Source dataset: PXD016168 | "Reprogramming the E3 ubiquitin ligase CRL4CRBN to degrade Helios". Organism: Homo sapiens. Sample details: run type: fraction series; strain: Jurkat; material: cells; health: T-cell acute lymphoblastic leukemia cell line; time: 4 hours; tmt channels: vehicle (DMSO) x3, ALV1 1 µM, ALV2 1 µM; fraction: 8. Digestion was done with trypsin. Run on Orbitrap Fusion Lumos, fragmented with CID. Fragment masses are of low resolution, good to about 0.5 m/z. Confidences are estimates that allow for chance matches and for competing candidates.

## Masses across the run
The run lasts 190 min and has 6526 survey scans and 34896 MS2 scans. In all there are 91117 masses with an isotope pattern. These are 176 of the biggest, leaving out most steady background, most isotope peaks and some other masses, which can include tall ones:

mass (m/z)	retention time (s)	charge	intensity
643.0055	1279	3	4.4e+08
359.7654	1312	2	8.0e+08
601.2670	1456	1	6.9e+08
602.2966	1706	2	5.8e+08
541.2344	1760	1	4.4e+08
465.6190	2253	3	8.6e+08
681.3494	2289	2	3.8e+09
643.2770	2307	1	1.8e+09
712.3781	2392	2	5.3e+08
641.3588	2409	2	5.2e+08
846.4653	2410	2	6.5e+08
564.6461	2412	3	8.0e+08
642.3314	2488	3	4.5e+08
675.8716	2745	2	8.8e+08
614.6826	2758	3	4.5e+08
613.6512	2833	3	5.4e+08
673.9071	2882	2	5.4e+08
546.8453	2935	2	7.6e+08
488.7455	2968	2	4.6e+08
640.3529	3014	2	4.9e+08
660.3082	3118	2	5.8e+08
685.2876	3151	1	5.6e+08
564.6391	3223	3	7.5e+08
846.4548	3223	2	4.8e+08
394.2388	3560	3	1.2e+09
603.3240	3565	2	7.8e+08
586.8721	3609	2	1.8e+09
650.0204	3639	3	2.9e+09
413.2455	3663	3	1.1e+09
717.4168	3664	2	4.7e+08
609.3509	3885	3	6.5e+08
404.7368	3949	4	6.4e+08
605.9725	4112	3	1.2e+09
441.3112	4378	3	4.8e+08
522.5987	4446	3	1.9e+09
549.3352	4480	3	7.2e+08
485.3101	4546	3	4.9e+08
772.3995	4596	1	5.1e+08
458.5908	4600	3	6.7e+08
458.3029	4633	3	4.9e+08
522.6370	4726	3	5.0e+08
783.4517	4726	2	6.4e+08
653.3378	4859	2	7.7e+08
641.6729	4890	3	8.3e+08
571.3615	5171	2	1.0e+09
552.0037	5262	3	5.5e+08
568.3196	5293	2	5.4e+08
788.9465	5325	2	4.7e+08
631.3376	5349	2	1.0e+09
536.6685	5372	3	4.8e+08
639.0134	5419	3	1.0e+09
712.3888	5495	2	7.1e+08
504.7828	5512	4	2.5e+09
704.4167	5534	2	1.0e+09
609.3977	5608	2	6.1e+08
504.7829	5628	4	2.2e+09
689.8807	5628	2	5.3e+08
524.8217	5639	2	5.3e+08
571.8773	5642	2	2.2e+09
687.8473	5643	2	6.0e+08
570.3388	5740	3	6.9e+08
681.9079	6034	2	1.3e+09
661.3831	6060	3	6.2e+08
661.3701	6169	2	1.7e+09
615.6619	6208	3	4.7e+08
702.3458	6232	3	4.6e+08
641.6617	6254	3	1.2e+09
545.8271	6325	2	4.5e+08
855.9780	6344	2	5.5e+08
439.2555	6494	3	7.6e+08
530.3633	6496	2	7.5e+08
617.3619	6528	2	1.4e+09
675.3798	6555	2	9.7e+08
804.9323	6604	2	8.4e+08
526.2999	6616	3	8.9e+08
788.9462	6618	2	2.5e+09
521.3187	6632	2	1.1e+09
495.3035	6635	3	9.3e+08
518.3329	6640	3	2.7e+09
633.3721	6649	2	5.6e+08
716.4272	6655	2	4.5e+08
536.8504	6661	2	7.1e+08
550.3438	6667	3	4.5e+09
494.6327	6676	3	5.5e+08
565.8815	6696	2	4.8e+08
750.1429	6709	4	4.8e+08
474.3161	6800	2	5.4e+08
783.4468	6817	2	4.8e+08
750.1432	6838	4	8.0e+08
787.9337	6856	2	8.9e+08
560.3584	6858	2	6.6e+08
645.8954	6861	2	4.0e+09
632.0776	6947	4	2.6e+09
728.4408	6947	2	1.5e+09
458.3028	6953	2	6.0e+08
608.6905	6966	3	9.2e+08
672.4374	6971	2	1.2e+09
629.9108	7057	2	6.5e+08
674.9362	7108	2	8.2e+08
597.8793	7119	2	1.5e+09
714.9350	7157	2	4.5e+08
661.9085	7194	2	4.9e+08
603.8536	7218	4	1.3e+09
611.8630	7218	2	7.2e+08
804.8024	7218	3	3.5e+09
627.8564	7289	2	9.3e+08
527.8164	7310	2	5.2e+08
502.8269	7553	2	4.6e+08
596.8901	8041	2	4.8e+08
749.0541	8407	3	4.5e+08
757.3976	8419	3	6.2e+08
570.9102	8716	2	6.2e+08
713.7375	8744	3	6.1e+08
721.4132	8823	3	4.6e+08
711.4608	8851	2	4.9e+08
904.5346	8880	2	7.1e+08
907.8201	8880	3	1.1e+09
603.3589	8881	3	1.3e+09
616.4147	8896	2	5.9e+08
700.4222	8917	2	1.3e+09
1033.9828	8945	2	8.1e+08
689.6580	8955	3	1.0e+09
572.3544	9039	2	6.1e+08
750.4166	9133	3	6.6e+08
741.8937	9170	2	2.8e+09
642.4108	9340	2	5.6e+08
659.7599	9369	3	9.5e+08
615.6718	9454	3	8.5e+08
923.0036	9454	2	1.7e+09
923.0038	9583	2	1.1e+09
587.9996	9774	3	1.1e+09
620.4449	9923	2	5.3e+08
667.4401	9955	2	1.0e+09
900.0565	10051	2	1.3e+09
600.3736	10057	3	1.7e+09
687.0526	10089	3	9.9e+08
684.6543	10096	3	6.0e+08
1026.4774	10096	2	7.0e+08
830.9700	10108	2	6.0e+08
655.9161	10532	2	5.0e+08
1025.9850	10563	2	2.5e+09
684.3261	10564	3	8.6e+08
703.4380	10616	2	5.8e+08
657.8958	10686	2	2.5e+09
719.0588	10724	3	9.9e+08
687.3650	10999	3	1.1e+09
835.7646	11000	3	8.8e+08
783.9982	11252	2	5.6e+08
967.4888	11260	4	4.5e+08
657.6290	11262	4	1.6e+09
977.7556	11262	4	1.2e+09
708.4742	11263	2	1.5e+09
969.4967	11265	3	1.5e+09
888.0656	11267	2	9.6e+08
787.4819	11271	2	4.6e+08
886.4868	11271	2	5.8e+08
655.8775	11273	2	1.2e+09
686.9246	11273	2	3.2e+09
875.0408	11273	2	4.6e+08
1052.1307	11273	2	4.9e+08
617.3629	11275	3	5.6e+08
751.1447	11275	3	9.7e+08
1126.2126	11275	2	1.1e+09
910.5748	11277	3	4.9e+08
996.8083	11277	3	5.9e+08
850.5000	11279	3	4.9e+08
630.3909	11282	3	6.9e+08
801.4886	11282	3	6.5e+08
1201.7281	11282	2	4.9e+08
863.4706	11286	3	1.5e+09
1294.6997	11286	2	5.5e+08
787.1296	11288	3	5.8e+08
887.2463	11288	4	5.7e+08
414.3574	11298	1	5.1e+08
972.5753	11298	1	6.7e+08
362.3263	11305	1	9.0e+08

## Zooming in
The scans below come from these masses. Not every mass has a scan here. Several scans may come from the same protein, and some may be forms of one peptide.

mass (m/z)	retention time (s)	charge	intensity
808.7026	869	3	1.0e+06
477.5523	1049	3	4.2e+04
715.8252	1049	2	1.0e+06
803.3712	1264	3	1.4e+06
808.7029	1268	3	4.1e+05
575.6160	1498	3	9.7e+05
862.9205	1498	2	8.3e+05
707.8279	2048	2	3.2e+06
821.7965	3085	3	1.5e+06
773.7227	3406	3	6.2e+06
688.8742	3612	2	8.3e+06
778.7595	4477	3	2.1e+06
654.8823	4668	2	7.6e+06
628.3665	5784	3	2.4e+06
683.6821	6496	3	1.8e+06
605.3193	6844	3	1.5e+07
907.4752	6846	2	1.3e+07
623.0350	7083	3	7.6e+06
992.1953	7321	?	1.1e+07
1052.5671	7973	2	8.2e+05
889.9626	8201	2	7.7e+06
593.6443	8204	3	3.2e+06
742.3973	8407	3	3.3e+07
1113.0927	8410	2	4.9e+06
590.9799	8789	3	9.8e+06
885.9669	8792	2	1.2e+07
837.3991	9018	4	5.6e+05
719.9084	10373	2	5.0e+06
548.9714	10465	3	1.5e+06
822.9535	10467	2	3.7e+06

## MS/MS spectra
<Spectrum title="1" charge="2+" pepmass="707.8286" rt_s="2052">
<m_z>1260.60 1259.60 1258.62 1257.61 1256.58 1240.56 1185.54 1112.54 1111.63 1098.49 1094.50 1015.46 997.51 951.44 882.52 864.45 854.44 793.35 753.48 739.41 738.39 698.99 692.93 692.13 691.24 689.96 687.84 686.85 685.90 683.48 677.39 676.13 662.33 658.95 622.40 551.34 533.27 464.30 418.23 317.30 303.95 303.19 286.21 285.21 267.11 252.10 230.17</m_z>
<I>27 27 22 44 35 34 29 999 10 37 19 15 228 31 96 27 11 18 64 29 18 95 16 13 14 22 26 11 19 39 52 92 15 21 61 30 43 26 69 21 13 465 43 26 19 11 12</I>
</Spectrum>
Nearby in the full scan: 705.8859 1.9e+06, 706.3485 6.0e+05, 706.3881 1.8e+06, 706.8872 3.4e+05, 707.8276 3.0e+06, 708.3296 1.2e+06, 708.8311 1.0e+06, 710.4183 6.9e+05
Candidate: [TMT6plex]-SFSAMEDDQR (prob. 0.99)
Fragment ions: y2 = 303.19; y3 = 418.23; y8 = 951.44; y9 = 1098.49; b1 = 317.30; b2 = 464.30; b3 = 551.34; b4 = 622.40; b5 = 753.48; b6 = 882.52; b7 = 997.51; b8 = 1112.54; b9 = 1240.56; y2-H2O = 285.21; y2-NH3 = 286.21; b8-H2O = 1094.50; parent-H2O++ = 698.99

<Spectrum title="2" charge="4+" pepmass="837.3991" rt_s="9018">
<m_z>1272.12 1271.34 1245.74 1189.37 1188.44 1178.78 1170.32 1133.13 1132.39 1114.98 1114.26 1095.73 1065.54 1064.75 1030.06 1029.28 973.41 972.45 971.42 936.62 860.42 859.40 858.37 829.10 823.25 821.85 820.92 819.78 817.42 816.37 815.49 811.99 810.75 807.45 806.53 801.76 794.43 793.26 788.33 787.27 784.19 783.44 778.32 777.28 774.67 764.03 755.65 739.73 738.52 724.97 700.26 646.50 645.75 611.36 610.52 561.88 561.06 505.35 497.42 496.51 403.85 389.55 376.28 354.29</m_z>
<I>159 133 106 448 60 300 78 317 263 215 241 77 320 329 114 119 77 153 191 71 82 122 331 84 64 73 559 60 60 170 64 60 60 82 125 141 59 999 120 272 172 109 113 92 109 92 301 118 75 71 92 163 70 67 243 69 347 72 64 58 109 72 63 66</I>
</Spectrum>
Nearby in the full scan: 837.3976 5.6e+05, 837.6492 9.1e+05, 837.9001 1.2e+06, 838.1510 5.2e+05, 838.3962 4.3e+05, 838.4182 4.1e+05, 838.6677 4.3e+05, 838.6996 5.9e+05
Candidate: [TMT6plex]-GHEGPVWQVAWAHPM[Oxidation]YGNILASC[Carbamidomethyl]SYDR (prob. 0.99)
Fragment ions: y5 = 700.26; y6 = 787.27; y7 = 858.37; y8 = 971.42; y13++ = 783.44; y17++ = 1029.28; y18++ = 1064.75; y19++ = 1114.26; y21++ = 1271.34; b5++ = 354.29; b6 = 806.53; b6++ = 403.85; b8++ = 561.06; b18++ = 1132.39; b9++ or b4 = 610.52; b12++ or y13-H2O++ = 774.67; y6 M+1 = 788.33; b6 M+1 = 807.45; y7 M+1 = 859.40

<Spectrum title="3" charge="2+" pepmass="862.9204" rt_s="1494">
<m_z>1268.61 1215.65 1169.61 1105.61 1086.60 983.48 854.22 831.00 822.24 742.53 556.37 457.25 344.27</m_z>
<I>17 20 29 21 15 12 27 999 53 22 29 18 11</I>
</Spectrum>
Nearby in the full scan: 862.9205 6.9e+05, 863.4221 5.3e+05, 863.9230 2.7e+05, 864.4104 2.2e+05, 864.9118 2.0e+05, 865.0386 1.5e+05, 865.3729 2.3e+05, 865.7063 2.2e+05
Candidate: [TMT6plex]-NLVGETNEETSM[Oxidation]R (prob. 0.90)
Fragment ions: y8 = 983.48; y10 = 1169.61; y11 = 1268.61; b1 = 344.27; b3 = 556.37; b5 = 742.53; b8 = 1086.60; b9 = 1215.65; parent-H2O++ = 854.22

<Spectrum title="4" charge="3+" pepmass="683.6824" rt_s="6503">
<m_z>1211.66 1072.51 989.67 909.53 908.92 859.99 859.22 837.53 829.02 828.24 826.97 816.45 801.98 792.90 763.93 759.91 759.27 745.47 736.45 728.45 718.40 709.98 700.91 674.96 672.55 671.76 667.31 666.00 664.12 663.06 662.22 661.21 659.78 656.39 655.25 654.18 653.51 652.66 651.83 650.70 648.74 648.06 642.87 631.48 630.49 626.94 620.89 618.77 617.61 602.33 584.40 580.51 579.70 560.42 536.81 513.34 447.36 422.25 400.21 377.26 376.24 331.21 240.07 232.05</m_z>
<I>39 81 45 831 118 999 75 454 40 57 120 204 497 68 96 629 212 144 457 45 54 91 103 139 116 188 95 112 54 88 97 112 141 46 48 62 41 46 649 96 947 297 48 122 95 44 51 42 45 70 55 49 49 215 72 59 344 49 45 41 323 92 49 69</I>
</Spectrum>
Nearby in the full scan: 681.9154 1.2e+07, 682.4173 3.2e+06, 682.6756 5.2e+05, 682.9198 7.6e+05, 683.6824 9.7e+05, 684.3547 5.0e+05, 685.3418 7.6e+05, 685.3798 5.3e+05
Candidate: NPDGSLSQAAMMQSALAK[TMT6plex] (prob. 0.90)
Fragment ions: y1 = 376.24; y2 = 447.36; y3 = 560.42; y4 = 631.48; y5 = 718.40; b6 = 584.40; b11 = 1072.51; b11++ = 536.81; b12++ = 602.33; b14++ = 709.98; b15++ = 745.47; b16++ = 801.98; b17++ = 837.53; b14-H2O++ = 700.91; b15-H2O++ = 736.45; b16-H2O++ = 792.90; y1 M+1 = 377.26

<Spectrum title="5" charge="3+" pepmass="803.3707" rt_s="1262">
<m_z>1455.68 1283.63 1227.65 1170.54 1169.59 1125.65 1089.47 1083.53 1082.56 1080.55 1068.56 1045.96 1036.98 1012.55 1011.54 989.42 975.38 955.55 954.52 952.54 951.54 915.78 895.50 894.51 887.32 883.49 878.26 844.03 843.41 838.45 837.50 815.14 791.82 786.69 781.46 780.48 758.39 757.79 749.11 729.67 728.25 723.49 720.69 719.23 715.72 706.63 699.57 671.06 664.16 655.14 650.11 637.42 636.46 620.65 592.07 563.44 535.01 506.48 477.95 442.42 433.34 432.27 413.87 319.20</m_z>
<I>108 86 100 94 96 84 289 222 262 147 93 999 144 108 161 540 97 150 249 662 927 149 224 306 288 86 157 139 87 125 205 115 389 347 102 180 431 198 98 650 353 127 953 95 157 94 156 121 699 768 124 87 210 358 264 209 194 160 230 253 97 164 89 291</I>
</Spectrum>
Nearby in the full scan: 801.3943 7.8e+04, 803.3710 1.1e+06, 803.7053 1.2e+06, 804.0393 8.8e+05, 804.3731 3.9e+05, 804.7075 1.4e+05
Candidate: [TMT6plex]-HSSGGGGGGAGGGGGSMGGGGSGFISGR (prob. 0.99)
Fragment ions: y3 = 319.20; y4 = 432.27; y6 = 636.46; y7 = 723.49; y8 = 780.48; y9 = 837.50; y10 = 894.51; y11 = 951.54; y12 = 1082.56; y13 = 1169.59; y15 = 1283.63; y16++ = 671.06; y17++ = 699.57; y18++ = 728.25; y20++ = 791.82; b8++ = 413.87; b9 = 883.49; b9++ = 442.42; b10 = 954.52; b10++ = 477.95; b11 = 1011.54; b11++ = 506.48; b12 = 1068.56; b12++ = 535.01; b13 = 1125.65; b13++ = 563.44; b14++ = 592.07; b15++ = 620.65; b16++ = 664.16; b17++ = 729.67; b18++ = 757.79; b19++ = 786.69; b20++ = 815.14; b21++ = 843.41; b23++ = 915.78; b24++ = 989.42; b25++ = 1045.96; b16-H2O++ = 655.14; b18-H2O++ = 749.11; y8 M+1 = 781.46; y9 M+1 = 838.45; y10 M+1 = 895.50; y11 M+1 = 952.54; b10 M+1 = 955.55; b11 M+1 = 1012.55; y12 M+1 = 1083.53

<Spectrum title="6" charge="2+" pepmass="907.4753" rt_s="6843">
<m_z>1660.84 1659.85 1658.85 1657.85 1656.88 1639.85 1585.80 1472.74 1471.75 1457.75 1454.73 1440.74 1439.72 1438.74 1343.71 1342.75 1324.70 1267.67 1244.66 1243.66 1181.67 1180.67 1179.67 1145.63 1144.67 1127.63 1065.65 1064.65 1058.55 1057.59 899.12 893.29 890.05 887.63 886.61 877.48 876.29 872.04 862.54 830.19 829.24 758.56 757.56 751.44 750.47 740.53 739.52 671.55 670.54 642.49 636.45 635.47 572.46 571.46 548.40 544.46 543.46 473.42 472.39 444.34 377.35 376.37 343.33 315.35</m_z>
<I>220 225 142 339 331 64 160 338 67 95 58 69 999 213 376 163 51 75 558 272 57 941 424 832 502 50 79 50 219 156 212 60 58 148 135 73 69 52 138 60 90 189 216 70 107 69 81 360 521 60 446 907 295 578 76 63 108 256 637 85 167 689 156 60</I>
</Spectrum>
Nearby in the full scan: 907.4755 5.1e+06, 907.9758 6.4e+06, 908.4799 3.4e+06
Candidate: [TMT6plex]-LEVVSFC[Carbamidomethyl]DSGDK[TMT6plex] (prob. 0.99)
Fragment ions: y1 = 376.37; y3 = 548.40; y4 = 635.47; y5 = 750.47; y7 = 1057.59; y8 = 1144.67; y9 = 1243.66; y10 = 1342.75; y11 = 1471.75; b1 = 343.33; b2 = 472.39; b3 = 571.46; b4 = 670.54; b5 = 757.56; b7 = 1064.65; b8 = 1179.67; b11 = 1438.74; y8-NH3 = 1127.63; y10-H2O = 1324.70; y11-NH3 = 1454.73; b5-H2O = 739.52; b6-H2O = 886.61; b6-NH3 = 887.63; a1 = 315.35; a2 = 444.34; a3 = 543.46; a4 = 642.49; y1 M+1 = 377.35; y4 M+1 = 636.45

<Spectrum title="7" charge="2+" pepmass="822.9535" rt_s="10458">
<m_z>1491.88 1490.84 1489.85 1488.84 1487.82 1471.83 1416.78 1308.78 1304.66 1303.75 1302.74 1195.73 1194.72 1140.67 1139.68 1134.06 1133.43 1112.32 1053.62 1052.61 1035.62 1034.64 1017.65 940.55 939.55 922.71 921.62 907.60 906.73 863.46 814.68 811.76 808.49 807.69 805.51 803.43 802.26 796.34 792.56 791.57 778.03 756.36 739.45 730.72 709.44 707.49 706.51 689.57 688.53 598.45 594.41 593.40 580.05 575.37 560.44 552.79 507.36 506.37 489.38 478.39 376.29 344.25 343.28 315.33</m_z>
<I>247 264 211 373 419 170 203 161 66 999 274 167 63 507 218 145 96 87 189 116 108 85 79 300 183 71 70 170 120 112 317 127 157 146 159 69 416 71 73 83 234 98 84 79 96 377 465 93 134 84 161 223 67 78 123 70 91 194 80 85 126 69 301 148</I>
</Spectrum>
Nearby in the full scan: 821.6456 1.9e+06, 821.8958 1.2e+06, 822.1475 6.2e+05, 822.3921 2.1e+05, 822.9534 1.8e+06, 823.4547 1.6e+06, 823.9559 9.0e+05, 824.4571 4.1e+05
Candidate: [TMT6plex]-LYSLLSQC[Carbamidomethyl]IYR (prob. 0.99)
Fragment ions: y5 = 739.45; y7 = 939.55; y8 = 1052.61; y9 = 1139.68; y10 = 1302.74; b1 = 343.28; b2 = 506.37; b3 = 593.40; b4 = 706.51; b6 = 906.73; b7 = 1034.64; b8 = 1194.72; y6-H2O = 808.49; y7-H2O = 921.62; y8-NH3 = 1035.62; b2-NH3 = 489.38; b3-H2O = 575.37; b4-H2O = 688.53; b7-NH3 = 1017.65; a1 = 315.33; a2 = 478.39; a5 = 791.57

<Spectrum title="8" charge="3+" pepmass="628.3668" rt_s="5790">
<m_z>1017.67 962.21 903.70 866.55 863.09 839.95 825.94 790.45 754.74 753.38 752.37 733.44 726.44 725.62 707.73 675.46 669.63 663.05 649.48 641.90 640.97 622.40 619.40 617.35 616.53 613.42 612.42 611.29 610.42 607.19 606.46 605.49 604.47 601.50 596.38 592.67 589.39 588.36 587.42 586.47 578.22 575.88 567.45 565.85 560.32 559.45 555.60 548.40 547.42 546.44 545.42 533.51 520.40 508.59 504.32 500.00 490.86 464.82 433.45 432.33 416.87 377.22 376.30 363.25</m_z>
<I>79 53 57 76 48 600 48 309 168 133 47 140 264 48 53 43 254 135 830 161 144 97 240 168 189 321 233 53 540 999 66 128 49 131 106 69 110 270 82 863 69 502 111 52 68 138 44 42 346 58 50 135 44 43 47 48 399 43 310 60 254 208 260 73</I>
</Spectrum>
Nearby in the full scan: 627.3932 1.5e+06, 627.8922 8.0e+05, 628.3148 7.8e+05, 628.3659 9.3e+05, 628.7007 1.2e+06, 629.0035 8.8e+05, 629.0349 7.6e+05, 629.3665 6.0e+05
Candidate: [TMT6plex]-TIDGHINLGM[Oxidation]PLK[TMT6plex] (prob. 0.99)
Fragment ions: y1 = 376.30; y3 = 586.47; y4 = 733.44; y5 = 790.45; y6 = 903.70; y7 = 1017.67; y8++ = 565.85; y10++ = 663.05; b3 = 559.45; b5 = 753.38; b6 = 866.55; b7++ = 490.86; b8++ = 547.42; b9++ = 575.88; b10++ = 649.48; b12++ = 754.74; a4 = 588.36; parent-H2O+++ = 622.40; b3 M+1 = 560.32; y3 M+1 = 587.42

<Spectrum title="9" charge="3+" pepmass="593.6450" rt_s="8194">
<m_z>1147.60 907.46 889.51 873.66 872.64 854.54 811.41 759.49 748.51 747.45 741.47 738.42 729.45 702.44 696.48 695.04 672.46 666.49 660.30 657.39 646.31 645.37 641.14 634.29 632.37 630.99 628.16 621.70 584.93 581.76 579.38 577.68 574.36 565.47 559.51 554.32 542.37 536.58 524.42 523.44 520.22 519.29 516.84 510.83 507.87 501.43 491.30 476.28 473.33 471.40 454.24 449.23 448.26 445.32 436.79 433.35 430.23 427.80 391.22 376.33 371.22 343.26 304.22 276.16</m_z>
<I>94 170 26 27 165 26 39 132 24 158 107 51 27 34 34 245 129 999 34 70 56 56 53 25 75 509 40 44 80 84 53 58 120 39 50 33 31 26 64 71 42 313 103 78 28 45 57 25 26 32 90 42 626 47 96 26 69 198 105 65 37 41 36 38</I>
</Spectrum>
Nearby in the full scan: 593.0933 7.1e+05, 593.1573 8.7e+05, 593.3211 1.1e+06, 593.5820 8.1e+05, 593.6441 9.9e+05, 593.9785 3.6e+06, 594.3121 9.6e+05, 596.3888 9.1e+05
Candidate: [TMT6plex]-ISELSLC[Carbamidomethyl]DLAGSER (prob. 0.99)
Fragment ions: y2 = 304.22; y3 = 391.22; y4 = 448.26; y5 = 519.29; y6 = 632.37; y7 = 747.45; y8 = 907.46; y8++ = 454.24; y9++ = 510.83; y10++ = 554.32; b1 = 343.26; b3 = 559.51; b4 = 672.46; b5 = 759.49; b6 = 872.64; b6++ = 436.79; b7++ = 516.84; b8 = 1147.60; b8++ = 574.36; b9++ = 630.99; b10++ = 666.49; b11++ = 695.04; b12++ = 738.42; b5-H2O = 741.47; b6-H2O = 854.54; y4 M+1 = 449.23; y5 M+1 = 520.22; y7 M+1 = 748.51; b6 M+1 = 873.66

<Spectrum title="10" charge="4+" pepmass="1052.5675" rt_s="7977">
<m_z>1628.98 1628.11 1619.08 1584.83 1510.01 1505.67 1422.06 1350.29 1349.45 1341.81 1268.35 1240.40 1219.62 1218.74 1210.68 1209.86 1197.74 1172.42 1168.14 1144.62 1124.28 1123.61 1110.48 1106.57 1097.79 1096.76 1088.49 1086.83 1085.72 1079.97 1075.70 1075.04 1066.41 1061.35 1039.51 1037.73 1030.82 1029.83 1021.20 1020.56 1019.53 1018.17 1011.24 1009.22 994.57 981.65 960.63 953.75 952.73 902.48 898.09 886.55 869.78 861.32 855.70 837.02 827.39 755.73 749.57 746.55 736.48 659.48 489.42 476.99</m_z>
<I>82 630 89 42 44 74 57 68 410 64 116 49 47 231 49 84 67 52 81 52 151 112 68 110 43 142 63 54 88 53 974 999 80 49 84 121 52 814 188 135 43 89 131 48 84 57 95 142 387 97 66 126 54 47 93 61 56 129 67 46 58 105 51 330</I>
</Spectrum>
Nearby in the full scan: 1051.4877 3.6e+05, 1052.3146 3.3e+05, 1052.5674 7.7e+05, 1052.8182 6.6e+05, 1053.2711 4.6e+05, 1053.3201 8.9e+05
Candidate: [TMT6plex]-EDK[TMT6plex]PPLAPSGGTEGPEQPPPPC[Carbamidomethyl]PSQTGSPPVGLIK[TMT6plex] with an M+1 precursor (prob. 0.90)
Fragment ions: y2 = 489.42; y4 = 659.48; y6 = 855.70; y7 = 952.73; y7++ = 476.99; y8 = 1039.51; y9 = 1096.76; y13 = 1510.01; y13++ = 755.73; y18++ = 1029.83; b7 = 1209.86; b13++ = 869.78; b14++ = 898.09; b16++ = 1011.24; b17++ = 1075.04; b18++ = 1123.61; b19++ = 1172.42; b22++ = 1349.45; b28++ = 1628.11; y18-H2O++ = 1020.56; b17-H2O++ = 1066.41; b28-H2O++ = 1619.08; y7 M+1 = 953.75; y9 M+1 = 1097.79; b7 M+1 = 1210.68

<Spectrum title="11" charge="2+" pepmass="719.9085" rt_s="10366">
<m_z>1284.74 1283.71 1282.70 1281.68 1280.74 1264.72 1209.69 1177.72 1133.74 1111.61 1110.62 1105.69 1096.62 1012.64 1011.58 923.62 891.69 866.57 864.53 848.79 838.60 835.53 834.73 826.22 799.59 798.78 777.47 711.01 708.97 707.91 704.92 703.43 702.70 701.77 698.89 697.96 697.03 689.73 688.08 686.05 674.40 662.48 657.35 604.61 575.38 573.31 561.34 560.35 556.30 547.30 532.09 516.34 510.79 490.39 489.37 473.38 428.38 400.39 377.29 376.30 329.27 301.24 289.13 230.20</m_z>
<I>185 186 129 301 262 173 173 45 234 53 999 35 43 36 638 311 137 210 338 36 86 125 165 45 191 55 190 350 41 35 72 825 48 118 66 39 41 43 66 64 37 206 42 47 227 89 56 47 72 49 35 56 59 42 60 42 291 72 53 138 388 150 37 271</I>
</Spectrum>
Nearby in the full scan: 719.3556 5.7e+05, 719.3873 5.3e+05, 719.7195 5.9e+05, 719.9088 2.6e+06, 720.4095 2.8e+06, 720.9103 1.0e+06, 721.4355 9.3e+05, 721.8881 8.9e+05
Candidate: [TMT6plex]-VVFSGFGPIMR (prob. 0.99)
Fragment ions: y4 = 516.34; y5 = 573.31; y7 = 777.47; y8 = 864.53; y9 = 1011.58; y10 = 1110.62; b1 = 329.27; b2 = 428.38; b3 = 575.38; b4 = 662.48; b6 = 866.57; b7 = 923.62; b9 = 1133.74; b10 = 1264.72; y2-NH3 = 289.13; y6-NH3 = 703.43; a1 = 301.24; a2 = 400.39; a6 = 838.60; a9 = 1105.69; parent-H2O++ = 711.01; y9 M+1 = 1012.64; y10 M+1 = 1111.61

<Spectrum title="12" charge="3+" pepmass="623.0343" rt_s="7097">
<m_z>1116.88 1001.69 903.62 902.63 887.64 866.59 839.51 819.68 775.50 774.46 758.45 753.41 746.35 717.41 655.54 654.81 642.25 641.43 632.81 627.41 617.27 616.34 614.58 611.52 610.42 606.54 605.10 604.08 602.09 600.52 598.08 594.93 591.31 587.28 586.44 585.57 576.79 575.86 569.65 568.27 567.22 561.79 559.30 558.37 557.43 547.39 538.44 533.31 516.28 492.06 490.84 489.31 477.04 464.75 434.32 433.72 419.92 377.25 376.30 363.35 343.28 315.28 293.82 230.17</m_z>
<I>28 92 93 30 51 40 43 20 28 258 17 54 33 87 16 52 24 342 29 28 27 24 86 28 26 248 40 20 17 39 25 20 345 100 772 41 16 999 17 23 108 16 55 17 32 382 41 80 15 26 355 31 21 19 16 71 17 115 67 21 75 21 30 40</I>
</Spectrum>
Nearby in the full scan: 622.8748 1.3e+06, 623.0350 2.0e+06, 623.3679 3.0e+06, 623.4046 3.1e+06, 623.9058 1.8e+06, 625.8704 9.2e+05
Compared with scan 8, the neutral mass is about 16.00 Da lighter. Shared peaks include scan 8's b3, b5, b6, b7++, b8++, b9++, y1 and y3. Moved by the same mass, divided by the ion's charge: scan 8's b10++ to 641.43, b12++ to 746.35, y4 to 717.41, y5 to 774.46, y6 to 887.64.
Candidate: [TMT6plex]-TIDGHINLGMPLK[TMT6plex] (prob. 0.99)
Fragment ions: y1 = 376.30; y2 = 489.31; y3 = 586.44; y3++ = 293.82; y4 = 717.41; y5 = 774.46; y6 = 887.64; y7 = 1001.69; y10++ = 654.81; b3 = 559.30; b4 = 616.34; b5 = 753.41; b5++ = 377.25; b6 = 866.59; b6++ = 433.72; b7++ = 490.84; b8++ = 547.39; b9++ = 575.86; b10++ = 641.43; b12++ = 746.35; b9-H2O++ or b9-NH3++ = 567.22; y3 M+1 = 587.28; y5 M+1 = 775.50

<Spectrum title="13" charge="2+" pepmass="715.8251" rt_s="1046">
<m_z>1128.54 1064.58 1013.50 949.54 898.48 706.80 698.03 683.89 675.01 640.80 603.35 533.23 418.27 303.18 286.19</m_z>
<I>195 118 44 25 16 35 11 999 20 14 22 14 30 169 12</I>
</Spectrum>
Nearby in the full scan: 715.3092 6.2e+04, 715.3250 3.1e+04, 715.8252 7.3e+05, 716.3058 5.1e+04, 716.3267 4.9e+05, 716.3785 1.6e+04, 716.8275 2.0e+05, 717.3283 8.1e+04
Compared with scan 1, this peptide measures about 15.99 Da heavier. The peaks in common include scan 1's y2 and y3. Shifted by that mass: that scan's b6 to 898.48, b7 to 1013.50, b8 to 1128.54.
Candidate: [TMT6plex]-SFSAM[Oxidation]EDDQR (prob. 0.90)
Fragment ions: y2 = 303.18; y3 = 418.27; y4 = 533.23; b6 = 898.48; b7 = 1013.50; b8 = 1128.54; y2-NH3 = 286.19; y8-H2O = 949.54; parent-H2O++ = 706.80

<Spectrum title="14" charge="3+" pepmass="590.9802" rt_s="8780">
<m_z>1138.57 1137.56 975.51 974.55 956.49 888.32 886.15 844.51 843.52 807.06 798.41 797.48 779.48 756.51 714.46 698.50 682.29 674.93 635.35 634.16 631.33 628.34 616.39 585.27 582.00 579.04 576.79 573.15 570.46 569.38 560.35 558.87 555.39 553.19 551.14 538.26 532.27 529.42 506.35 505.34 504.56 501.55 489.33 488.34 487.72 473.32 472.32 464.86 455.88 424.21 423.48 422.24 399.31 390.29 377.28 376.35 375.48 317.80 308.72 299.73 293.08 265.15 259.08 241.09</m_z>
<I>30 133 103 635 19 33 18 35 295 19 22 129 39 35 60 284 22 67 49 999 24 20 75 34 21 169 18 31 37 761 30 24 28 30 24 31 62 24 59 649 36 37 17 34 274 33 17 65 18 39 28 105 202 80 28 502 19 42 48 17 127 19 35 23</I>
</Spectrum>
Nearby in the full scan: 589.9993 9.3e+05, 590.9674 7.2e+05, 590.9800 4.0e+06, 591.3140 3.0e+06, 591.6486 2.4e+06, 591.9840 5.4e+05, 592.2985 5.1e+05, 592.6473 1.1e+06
Candidate: [TMT6plex]-ELLEEMYEEK[TMT6plex] (prob. 0.99)
Fragment ions: y1 = 376.35; y2 = 505.34; y3++ = 317.80; y4 = 797.48; y4++ = 399.31; y5++ = 464.86; y6++ = 529.42; b2 = 472.32; b4 = 714.46; b5 = 843.52; b5++ = 422.24; b6 = 974.55; b6++ = 487.72; b7 = 1137.56; b7++ = 569.38; b8++ = 634.16; b9++ = 698.50; y3-H2O = 616.39; y4-H2O = 779.48; b7-H2O++ = 560.35; y1 M+1 = 377.28; y2 M+1 = 506.35; y4 M+1 = 798.41; b5 M+1 = 844.51; b6 M+1 = 975.51; b7 M+1 = 1138.57

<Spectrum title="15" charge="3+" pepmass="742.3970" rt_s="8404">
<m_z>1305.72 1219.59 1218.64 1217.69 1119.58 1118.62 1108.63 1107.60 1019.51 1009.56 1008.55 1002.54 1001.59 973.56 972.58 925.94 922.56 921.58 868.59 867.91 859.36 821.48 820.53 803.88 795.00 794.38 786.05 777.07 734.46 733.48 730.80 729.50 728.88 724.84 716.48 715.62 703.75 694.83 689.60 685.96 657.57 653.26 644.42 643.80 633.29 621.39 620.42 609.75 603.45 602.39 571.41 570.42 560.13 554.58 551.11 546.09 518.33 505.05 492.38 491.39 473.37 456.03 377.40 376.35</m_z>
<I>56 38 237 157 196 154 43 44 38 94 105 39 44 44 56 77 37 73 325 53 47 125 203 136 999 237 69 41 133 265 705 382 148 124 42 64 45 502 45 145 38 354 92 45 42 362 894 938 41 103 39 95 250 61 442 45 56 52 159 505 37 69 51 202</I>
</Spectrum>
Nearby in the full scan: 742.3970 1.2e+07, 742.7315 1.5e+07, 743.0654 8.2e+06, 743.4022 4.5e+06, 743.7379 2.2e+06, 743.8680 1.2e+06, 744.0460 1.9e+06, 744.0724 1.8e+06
Candidate: [TMT6plex]-NLLSDC[Carbamidomethyl]SVVSTSLEDK[TMT6plex] (prob. 0.99)
Fragment ions: y1 = 376.35; y2 = 491.39; y3 = 620.42; y4 = 733.48; y5 = 820.53; y6 = 921.58; y7 = 1008.55; y8 = 1107.60; y8++ = 554.58; b3 = 570.42; b4 = 657.57; b7 = 1019.51; b8 = 1118.62; b8++ = 560.13; b9 = 1217.69; b9++ = 609.75; b10++ = 653.26; b13++ = 803.88; b14++ = 867.91; y2-H2O = 473.37; y3-H2O = 602.39; b7-H2O = 1001.59; b8-H2O++ = 551.11; b13-H2O++ = 794.38; y1 M+1 = 377.40; y2 M+1 = 492.38; b3 M+1 = 571.41; y3 M+1 = 621.39; y4 M+1 = 734.46; y5 M+1 = 821.48; y6 M+1 = 922.56

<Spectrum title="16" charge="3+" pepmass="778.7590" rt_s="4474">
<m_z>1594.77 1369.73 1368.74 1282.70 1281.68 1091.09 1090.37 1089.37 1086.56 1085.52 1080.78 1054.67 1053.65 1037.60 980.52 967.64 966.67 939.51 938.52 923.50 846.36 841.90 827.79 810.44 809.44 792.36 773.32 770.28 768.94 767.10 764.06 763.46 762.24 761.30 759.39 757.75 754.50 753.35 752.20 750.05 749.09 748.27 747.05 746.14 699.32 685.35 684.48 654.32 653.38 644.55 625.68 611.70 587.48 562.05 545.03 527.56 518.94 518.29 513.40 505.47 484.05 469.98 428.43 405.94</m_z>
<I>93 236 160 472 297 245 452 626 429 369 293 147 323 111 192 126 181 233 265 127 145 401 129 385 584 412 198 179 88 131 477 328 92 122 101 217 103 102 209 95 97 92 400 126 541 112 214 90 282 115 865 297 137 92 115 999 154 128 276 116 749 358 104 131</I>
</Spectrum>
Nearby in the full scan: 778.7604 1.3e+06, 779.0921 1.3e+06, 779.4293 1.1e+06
Candidate: [TMT6plex]-K[TMT6plex]GPPQSPVFEGVYNNSR (prob. 0.99)
Fragment ions: y5 = 653.38; y7 = 809.44; y8 = 938.52; y8++ = 469.98; y9 = 1085.52; y11 = 1281.68; y12 = 1368.74; y13++ = 749.09; y15++ = 846.36; b1 = 587.48; b2 = 644.55; b5 = 966.67; b5++ = 484.05; b6 = 1053.65; b6++ = 527.56; b8++ = 625.68; b9++ = 699.32; b10++ = 763.46; b12++ = 841.90; b13++ = 923.50; b14++ = 980.52; b16++ = 1080.78; b10-H2O++ = 754.50; b11++ or y7-NH3 = 792.36; y5 M+1 = 654.32; y7 M+1 = 810.44; b5 M+1 = 967.64; b6 M+1 = 1054.67

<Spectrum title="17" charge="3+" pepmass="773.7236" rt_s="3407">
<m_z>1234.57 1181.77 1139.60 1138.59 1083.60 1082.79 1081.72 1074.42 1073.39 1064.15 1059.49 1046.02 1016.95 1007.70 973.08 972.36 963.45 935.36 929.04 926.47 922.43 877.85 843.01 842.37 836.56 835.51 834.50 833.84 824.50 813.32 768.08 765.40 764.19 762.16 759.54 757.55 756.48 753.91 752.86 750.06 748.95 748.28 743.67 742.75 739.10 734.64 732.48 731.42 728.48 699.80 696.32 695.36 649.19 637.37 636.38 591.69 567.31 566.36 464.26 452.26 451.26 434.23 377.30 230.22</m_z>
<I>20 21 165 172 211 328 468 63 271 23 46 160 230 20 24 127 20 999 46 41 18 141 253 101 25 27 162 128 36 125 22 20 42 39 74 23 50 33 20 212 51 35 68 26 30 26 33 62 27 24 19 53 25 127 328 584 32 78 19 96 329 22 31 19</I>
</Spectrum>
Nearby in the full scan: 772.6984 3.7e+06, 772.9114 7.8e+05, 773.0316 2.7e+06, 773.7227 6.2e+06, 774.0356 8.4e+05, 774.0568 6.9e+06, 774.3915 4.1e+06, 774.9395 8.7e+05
Candidate: [TMT6plex]-FSGDQASTDK[TMT6plex]EEDYIR (prob. 0.99)
Fragment ions: y3 = 451.26; y4 = 566.36; y5 = 695.36; y6 = 824.50; y7 = 1181.77; y7++ = 591.69; y8++ = 649.19; y12++ = 842.37; y15++ = 972.36; b1 = 377.30; b2 = 464.26; b4 = 636.38; b7 = 922.43; b9 = 1138.59; b11++ = 813.32; b12++ = 877.85; b13++ = 935.36; b14++ = 1016.95; b15++ = 1073.39; y3-NH3 = 434.23; y12-H2O++ or y12-NH3++ = 833.84; y3 M+1 = 452.26; y4 M+1 = 567.31; b4 M+1 = 637.37; y5 M+1 = 696.32

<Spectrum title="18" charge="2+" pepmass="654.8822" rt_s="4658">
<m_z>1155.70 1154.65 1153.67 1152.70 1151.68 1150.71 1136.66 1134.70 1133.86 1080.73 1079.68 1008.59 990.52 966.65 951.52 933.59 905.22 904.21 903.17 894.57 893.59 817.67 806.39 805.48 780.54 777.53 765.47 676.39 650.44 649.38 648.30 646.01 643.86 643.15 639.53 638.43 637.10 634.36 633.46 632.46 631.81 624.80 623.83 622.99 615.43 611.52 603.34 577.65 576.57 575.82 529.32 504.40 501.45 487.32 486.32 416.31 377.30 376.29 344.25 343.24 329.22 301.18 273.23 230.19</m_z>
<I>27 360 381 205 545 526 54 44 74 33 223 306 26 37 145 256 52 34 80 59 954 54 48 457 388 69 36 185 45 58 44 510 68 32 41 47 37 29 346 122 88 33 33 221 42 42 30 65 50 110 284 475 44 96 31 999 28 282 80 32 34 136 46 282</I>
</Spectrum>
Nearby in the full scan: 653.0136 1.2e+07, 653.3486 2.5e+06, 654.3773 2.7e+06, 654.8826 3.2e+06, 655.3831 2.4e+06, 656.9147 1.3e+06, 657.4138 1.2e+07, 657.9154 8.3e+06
Candidate: [TMT6plex]-ADLFEQK[TMT6plex] (prob. 0.99)
Fragment ions: y1 = 376.29; y2 = 504.40; y3 = 633.46; y4 = 780.54; y5 = 893.59; y6 = 1008.59; b1 = 301.18; b2 = 416.31; b3 = 529.32; b4 = 676.39; b5 = 805.48; b6 = 933.59; y2-H2O = 486.32; y2-NH3 = 487.32; y3-H2O = 615.43; y6-H2O = 990.52; a1 = 273.23; a3 = 501.45; a5 = 777.53; parent-H2O++ = 646.01; y1 M+1 = 377.30; y3 M+1 = 634.36; b5 M+1 = 806.39; y5 M+1 = 894.57

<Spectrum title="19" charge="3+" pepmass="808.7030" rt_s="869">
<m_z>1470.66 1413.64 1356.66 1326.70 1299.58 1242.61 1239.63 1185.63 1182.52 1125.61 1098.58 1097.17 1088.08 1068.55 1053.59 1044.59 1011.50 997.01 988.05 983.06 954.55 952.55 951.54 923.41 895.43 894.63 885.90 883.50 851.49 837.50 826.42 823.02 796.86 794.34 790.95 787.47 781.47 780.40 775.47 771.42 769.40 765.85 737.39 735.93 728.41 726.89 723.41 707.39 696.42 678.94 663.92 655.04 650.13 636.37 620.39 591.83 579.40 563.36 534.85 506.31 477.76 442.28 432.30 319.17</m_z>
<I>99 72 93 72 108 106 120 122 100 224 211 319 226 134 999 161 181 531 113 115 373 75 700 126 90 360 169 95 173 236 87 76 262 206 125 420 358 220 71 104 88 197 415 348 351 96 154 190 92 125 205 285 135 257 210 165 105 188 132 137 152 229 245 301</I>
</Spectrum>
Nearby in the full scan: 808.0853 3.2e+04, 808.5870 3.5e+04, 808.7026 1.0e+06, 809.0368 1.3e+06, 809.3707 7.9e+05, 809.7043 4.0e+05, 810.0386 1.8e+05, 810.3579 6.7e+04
Compared with scan 5, the neutral mass is about 16.00 Da heavier. The peaks in common include that scan's y3, y4, y6, y7, y8, y9, y10 and y11. Moved by the same mass, divided by the ion's charge: that scan's b17++ to 737.39, b18++ to 765.85, b19++ to 794.34, b20++ to 823.02, b21++ to 851.49.
Candidate: [TMT6plex]-HSSGGGGGGAGGGGGSM[Oxidation]GGGGSGFISGR (prob. 0.99)
Fragment ions: y3 = 319.17; y4 = 432.30; y5 = 579.40; y6 = 636.37; y7 = 723.41; y8 = 780.40; y9 = 837.50; y10 = 894.63; y11 = 951.54; y12 = 1098.58; y13 = 1185.63; y14 = 1242.61; y15 = 1299.58; y16 = 1356.66; y16++ = 678.94; y17 = 1413.64; y17++ = 707.39; y18 = 1470.66; y18++ = 735.93; y19++ = 771.42; b7 = 769.40; b8 = 826.42; b9 = 883.50; b9++ = 442.28; b10 = 954.55; b10++ = 477.76; b11 = 1011.50; b11++ = 506.31; b12 = 1068.55; b12++ = 534.85; b13 = 1125.61; b13++ = 563.36; b14 = 1182.52; b14++ = 591.83; b15 = 1239.63; b15++ = 620.39; b16 = 1326.70; b16++ = 663.92; b17++ = 737.39; b18++ = 765.85; b19++ = 794.34; b20++ = 823.02; b21++ = 851.49; b23++ = 923.41; b24++ = 997.01; b25++ = 1053.59; b26++ = 1097.17; y18-H2O++ = 726.89; y20-H2O++ = 790.95; b16-H2O++ = 655.04; b17-H2O++ = 728.41; b24-H2O++ = 988.05; b25-H2O++ = 1044.59; b26-H2O++ = 1088.08; y10 M+1 = 895.43; y11 M+1 = 952.55

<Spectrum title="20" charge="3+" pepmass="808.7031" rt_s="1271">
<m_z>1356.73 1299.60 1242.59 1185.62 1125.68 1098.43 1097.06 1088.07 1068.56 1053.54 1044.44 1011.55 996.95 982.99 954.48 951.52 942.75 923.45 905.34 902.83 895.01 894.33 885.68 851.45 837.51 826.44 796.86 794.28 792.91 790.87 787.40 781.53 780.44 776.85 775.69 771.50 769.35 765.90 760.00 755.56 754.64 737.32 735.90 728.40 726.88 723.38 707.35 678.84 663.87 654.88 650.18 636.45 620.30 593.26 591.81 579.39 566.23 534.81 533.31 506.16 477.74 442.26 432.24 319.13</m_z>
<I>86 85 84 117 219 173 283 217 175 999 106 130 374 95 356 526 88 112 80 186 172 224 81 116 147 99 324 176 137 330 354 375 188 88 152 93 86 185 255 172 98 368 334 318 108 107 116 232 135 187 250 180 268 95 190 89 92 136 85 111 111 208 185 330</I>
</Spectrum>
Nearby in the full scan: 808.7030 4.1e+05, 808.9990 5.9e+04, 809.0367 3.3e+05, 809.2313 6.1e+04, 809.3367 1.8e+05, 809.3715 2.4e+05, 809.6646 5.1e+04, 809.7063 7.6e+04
The same precursor as scan 19, but 7 min later. Recurring here: scan 19's y13, y14, y15, y16, y16++, y17++, y18++ and y19++.
Candidate: [TMT6plex]-HSSGGGGGGAGGGGGSM[Oxidation]GGGGSGFISGR (prob. 0.99)
Fragment ions: y3 = 319.13; y4 = 432.24; y5 = 579.39; y6 = 636.45; y7 = 723.38; y8 = 780.44; y9 = 837.51; y10 = 894.33; y11 = 951.52; y12 = 1098.43; y13 = 1185.62; y13++ = 593.26; y14 = 1242.59; y15 = 1299.60; y15++ = 650.18; y16 = 1356.73; y16++ = 678.84; y17++ = 707.35; y18++ = 735.90; y19++ = 771.50; y23++ = 885.68; y25++ = 942.75; b7 = 769.35; b8 = 826.44; b9++ = 442.26; b10 = 954.48; b10++ = 477.74; b11 = 1011.55; b12 = 1068.56; b12++ = 534.81; b14++ = 591.81; b15++ = 620.30; b16++ = 663.87; b17++ = 737.32; b18++ = 765.90; b19++ = 794.28; b21++ = 851.45; b22++ = 895.01; b23++ = 923.45; b24++ = 996.95; b25++ = 1053.54; b26++ = 1097.06; b16-H2O++ = 654.88; b17-H2O++ = 728.40; b25-H2O++ = 1044.44; b26-H2O++ = 1088.07; b27++ or b13 = 1125.68

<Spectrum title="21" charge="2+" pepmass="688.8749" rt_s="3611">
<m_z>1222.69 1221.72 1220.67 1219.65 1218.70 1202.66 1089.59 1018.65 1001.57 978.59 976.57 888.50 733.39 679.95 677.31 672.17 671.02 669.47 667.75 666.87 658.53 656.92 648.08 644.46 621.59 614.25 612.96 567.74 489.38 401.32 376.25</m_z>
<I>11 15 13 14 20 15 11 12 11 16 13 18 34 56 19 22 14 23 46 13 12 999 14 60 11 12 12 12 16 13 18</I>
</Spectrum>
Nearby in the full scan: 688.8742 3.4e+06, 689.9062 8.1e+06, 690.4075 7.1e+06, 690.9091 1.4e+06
Candidate: [TMT6plex]-LQM[Oxidation]DNELLR (prob. 0.90)
Fragment ions: y3 = 401.32; y5 = 644.46; b4 = 733.39; b7 = 1089.59; b8 = 1202.66; parent-H2O++ = 679.95

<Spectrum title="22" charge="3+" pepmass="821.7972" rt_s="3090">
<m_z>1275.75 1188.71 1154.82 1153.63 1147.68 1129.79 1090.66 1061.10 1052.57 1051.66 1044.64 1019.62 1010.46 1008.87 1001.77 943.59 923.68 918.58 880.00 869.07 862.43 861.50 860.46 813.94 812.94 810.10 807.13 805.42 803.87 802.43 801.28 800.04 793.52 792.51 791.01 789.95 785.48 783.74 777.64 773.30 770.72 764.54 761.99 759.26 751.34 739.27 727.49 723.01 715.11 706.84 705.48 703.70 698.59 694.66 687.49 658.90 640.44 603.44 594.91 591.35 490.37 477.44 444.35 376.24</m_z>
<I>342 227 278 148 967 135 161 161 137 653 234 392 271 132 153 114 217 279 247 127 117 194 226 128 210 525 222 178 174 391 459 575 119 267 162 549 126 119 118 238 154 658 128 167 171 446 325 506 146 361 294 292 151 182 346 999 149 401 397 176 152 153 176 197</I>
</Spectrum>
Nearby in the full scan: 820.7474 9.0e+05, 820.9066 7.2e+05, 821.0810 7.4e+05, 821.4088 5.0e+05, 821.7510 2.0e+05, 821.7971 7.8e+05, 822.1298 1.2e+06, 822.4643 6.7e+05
Candidate: [TMT6plex]-LTPVSPVQHQGATVNNTNK[TMT6plex] (prob. 0.99)
Fragment ions: y1 = 376.24; y2 = 490.37; y3 = 591.35; y4 = 705.48; y6 = 918.58; y7 = 1019.62; y8 = 1090.66; y9 = 1147.68; y10 = 1275.75; y11++ = 706.84; y14++ = 869.07; y17++ = 1010.46; y18++ = 1061.10; b2 = 444.35; b4 = 640.44; b5 = 727.49; b7 = 923.68; b8 = 1051.66; b9 = 1188.71; b9++ = 594.91; b10++ = 658.90; b11++ = 687.49; b12++ = 723.01; b15++ = 880.00; b18++ = 1044.64; b13-H2O++ = 764.54; b8 M+1 = 1052.57

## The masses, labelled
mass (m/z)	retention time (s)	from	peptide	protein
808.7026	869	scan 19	[TMT6plex]-HSSGGGGGGAGGGGGSM[Oxidation]GGGGSGFISGR	MLLT6
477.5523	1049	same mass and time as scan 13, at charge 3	[TMT6plex]-SFSAM[Oxidation]EDDQR	FAM111B
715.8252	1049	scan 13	[TMT6plex]-SFSAM[Oxidation]EDDQR	FAM111B
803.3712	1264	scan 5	[TMT6plex]-HSSGGGGGGAGGGGGSMGGGGSGFISGR	MLLT6
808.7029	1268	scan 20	[TMT6plex]-HSSGGGGGGAGGGGGSM[Oxidation]GGGGSGFISGR	MLLT6
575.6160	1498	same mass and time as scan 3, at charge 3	[TMT6plex]-NLVGETNEETSM[Oxidation]R	DHX8
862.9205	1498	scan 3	[TMT6plex]-NLVGETNEETSM[Oxidation]R	DHX8
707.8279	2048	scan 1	[TMT6plex]-SFSAMEDDQR	FAM111B
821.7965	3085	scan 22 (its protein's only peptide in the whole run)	[TMT6plex]-LTPVSPVQHQGATVNNTNK[TMT6plex]	RFX7 (rests on one peptide)
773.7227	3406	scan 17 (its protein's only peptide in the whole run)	[TMT6plex]-FSGDQASTDK[TMT6plex]EEDYIR	RNASEH2B (rests on one peptide)
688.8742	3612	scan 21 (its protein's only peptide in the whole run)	[TMT6plex]-LQM[Oxidation]DNELLR	USF2 (rests on one peptide)
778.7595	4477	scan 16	[TMT6plex]-K[TMT6plex]GPPQSPVFEGVYNNSR	ATXN2L
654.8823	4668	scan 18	[TMT6plex]-ADLFEQK[TMT6plex]	MLLT6
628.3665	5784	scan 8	[TMT6plex]-TIDGHINLGM[Oxidation]PLK[TMT6plex]	FAM111B
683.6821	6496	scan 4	NPDGSLSQAAMMQSALAK[TMT6plex]	DHX8
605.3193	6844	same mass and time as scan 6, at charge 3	[TMT6plex]-LEVVSFC[Carbamidomethyl]DSGDK[TMT6plex]	ATAD2B
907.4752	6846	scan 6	[TMT6plex]-LEVVSFC[Carbamidomethyl]DSGDK[TMT6plex]	ATAD2B
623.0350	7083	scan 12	[TMT6plex]-TIDGHINLGMPLK[TMT6plex]	FAM111B
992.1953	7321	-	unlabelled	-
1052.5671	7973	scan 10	[TMT6plex]-EDK[TMT6plex]PPLAPSGGTEGPEQPPPPC[Carbamidomethyl]PSQTGSPPVGLIK[TMT6plex] with an M+1 precursor	ATXN2L
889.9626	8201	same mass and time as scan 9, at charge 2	[TMT6plex]-ISELSLC[Carbamidomethyl]DLAGSER	KIF20A
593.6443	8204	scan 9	[TMT6plex]-ISELSLC[Carbamidomethyl]DLAGSER	KIF20A
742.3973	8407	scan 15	[TMT6plex]-NLLSDC[Carbamidomethyl]SVVSTSLEDK[TMT6plex]	KIF20A
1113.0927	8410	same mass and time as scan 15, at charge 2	[TMT6plex]-NLLSDC[Carbamidomethyl]SVVSTSLEDK[TMT6plex]	KIF20A
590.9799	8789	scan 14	[TMT6plex]-ELLEEMYEEK[TMT6plex]	KIF20A
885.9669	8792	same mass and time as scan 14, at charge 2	[TMT6plex]-ELLEEMYEEK[TMT6plex]	KIF20A
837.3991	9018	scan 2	[TMT6plex]-GHEGPVWQVAWAHPM[Oxidation]YGNILASC[Carbamidomethyl]SYDR	SEC13
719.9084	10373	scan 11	[TMT6plex]-VVFSGFGPIMR	MLLT6
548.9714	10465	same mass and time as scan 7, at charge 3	[TMT6plex]-LYSLLSQC[Carbamidomethyl]IYR	ATAD2B
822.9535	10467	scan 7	[TMT6plex]-LYSLLSQC[Carbamidomethyl]IYR	ATAD2B

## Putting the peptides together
- Scans 1, 8, 12 and 13: 2 peptides of Serine protease FAM111B (FAM111B, Q6SJ93). These scans cover residues 11-20 and 136-148 of its 734 residues.
- Scans 3 and 4: 2 peptides of ATP-dependent RNA helicase DHX8 (DHX8, Q14562). These scans cover residues 353-365 and 467-484 of its 1220 residues.
- Scans 5, 11, 18, 19 and 20: 3 peptides of Protein AF-17 (MLLT6, P55198). These scans cover residues 189-216 and 391-408 of its 1093 residues.
- Scans 6 and 7: 2 peptides of ATPase family AAA domain-containing protein 2B (ATAD2B, Q9ULI0). These scans cover residues 1290-1301 and 1423-1433 of its 1458 residues.
- Scans 9, 14 and 15: 3 peptides of Kinesin-like protein KIF20A (KIF20A, O95235). These scans cover residues 38-53, 401-414 and 616-625 of its 890 residues.
- Scans 10 and 16: 2 peptides of Ataxin-2-like protein (ATXN2L, Q8WWM7). These scans cover residues 106-122 and 607-641 of its 1075 residues.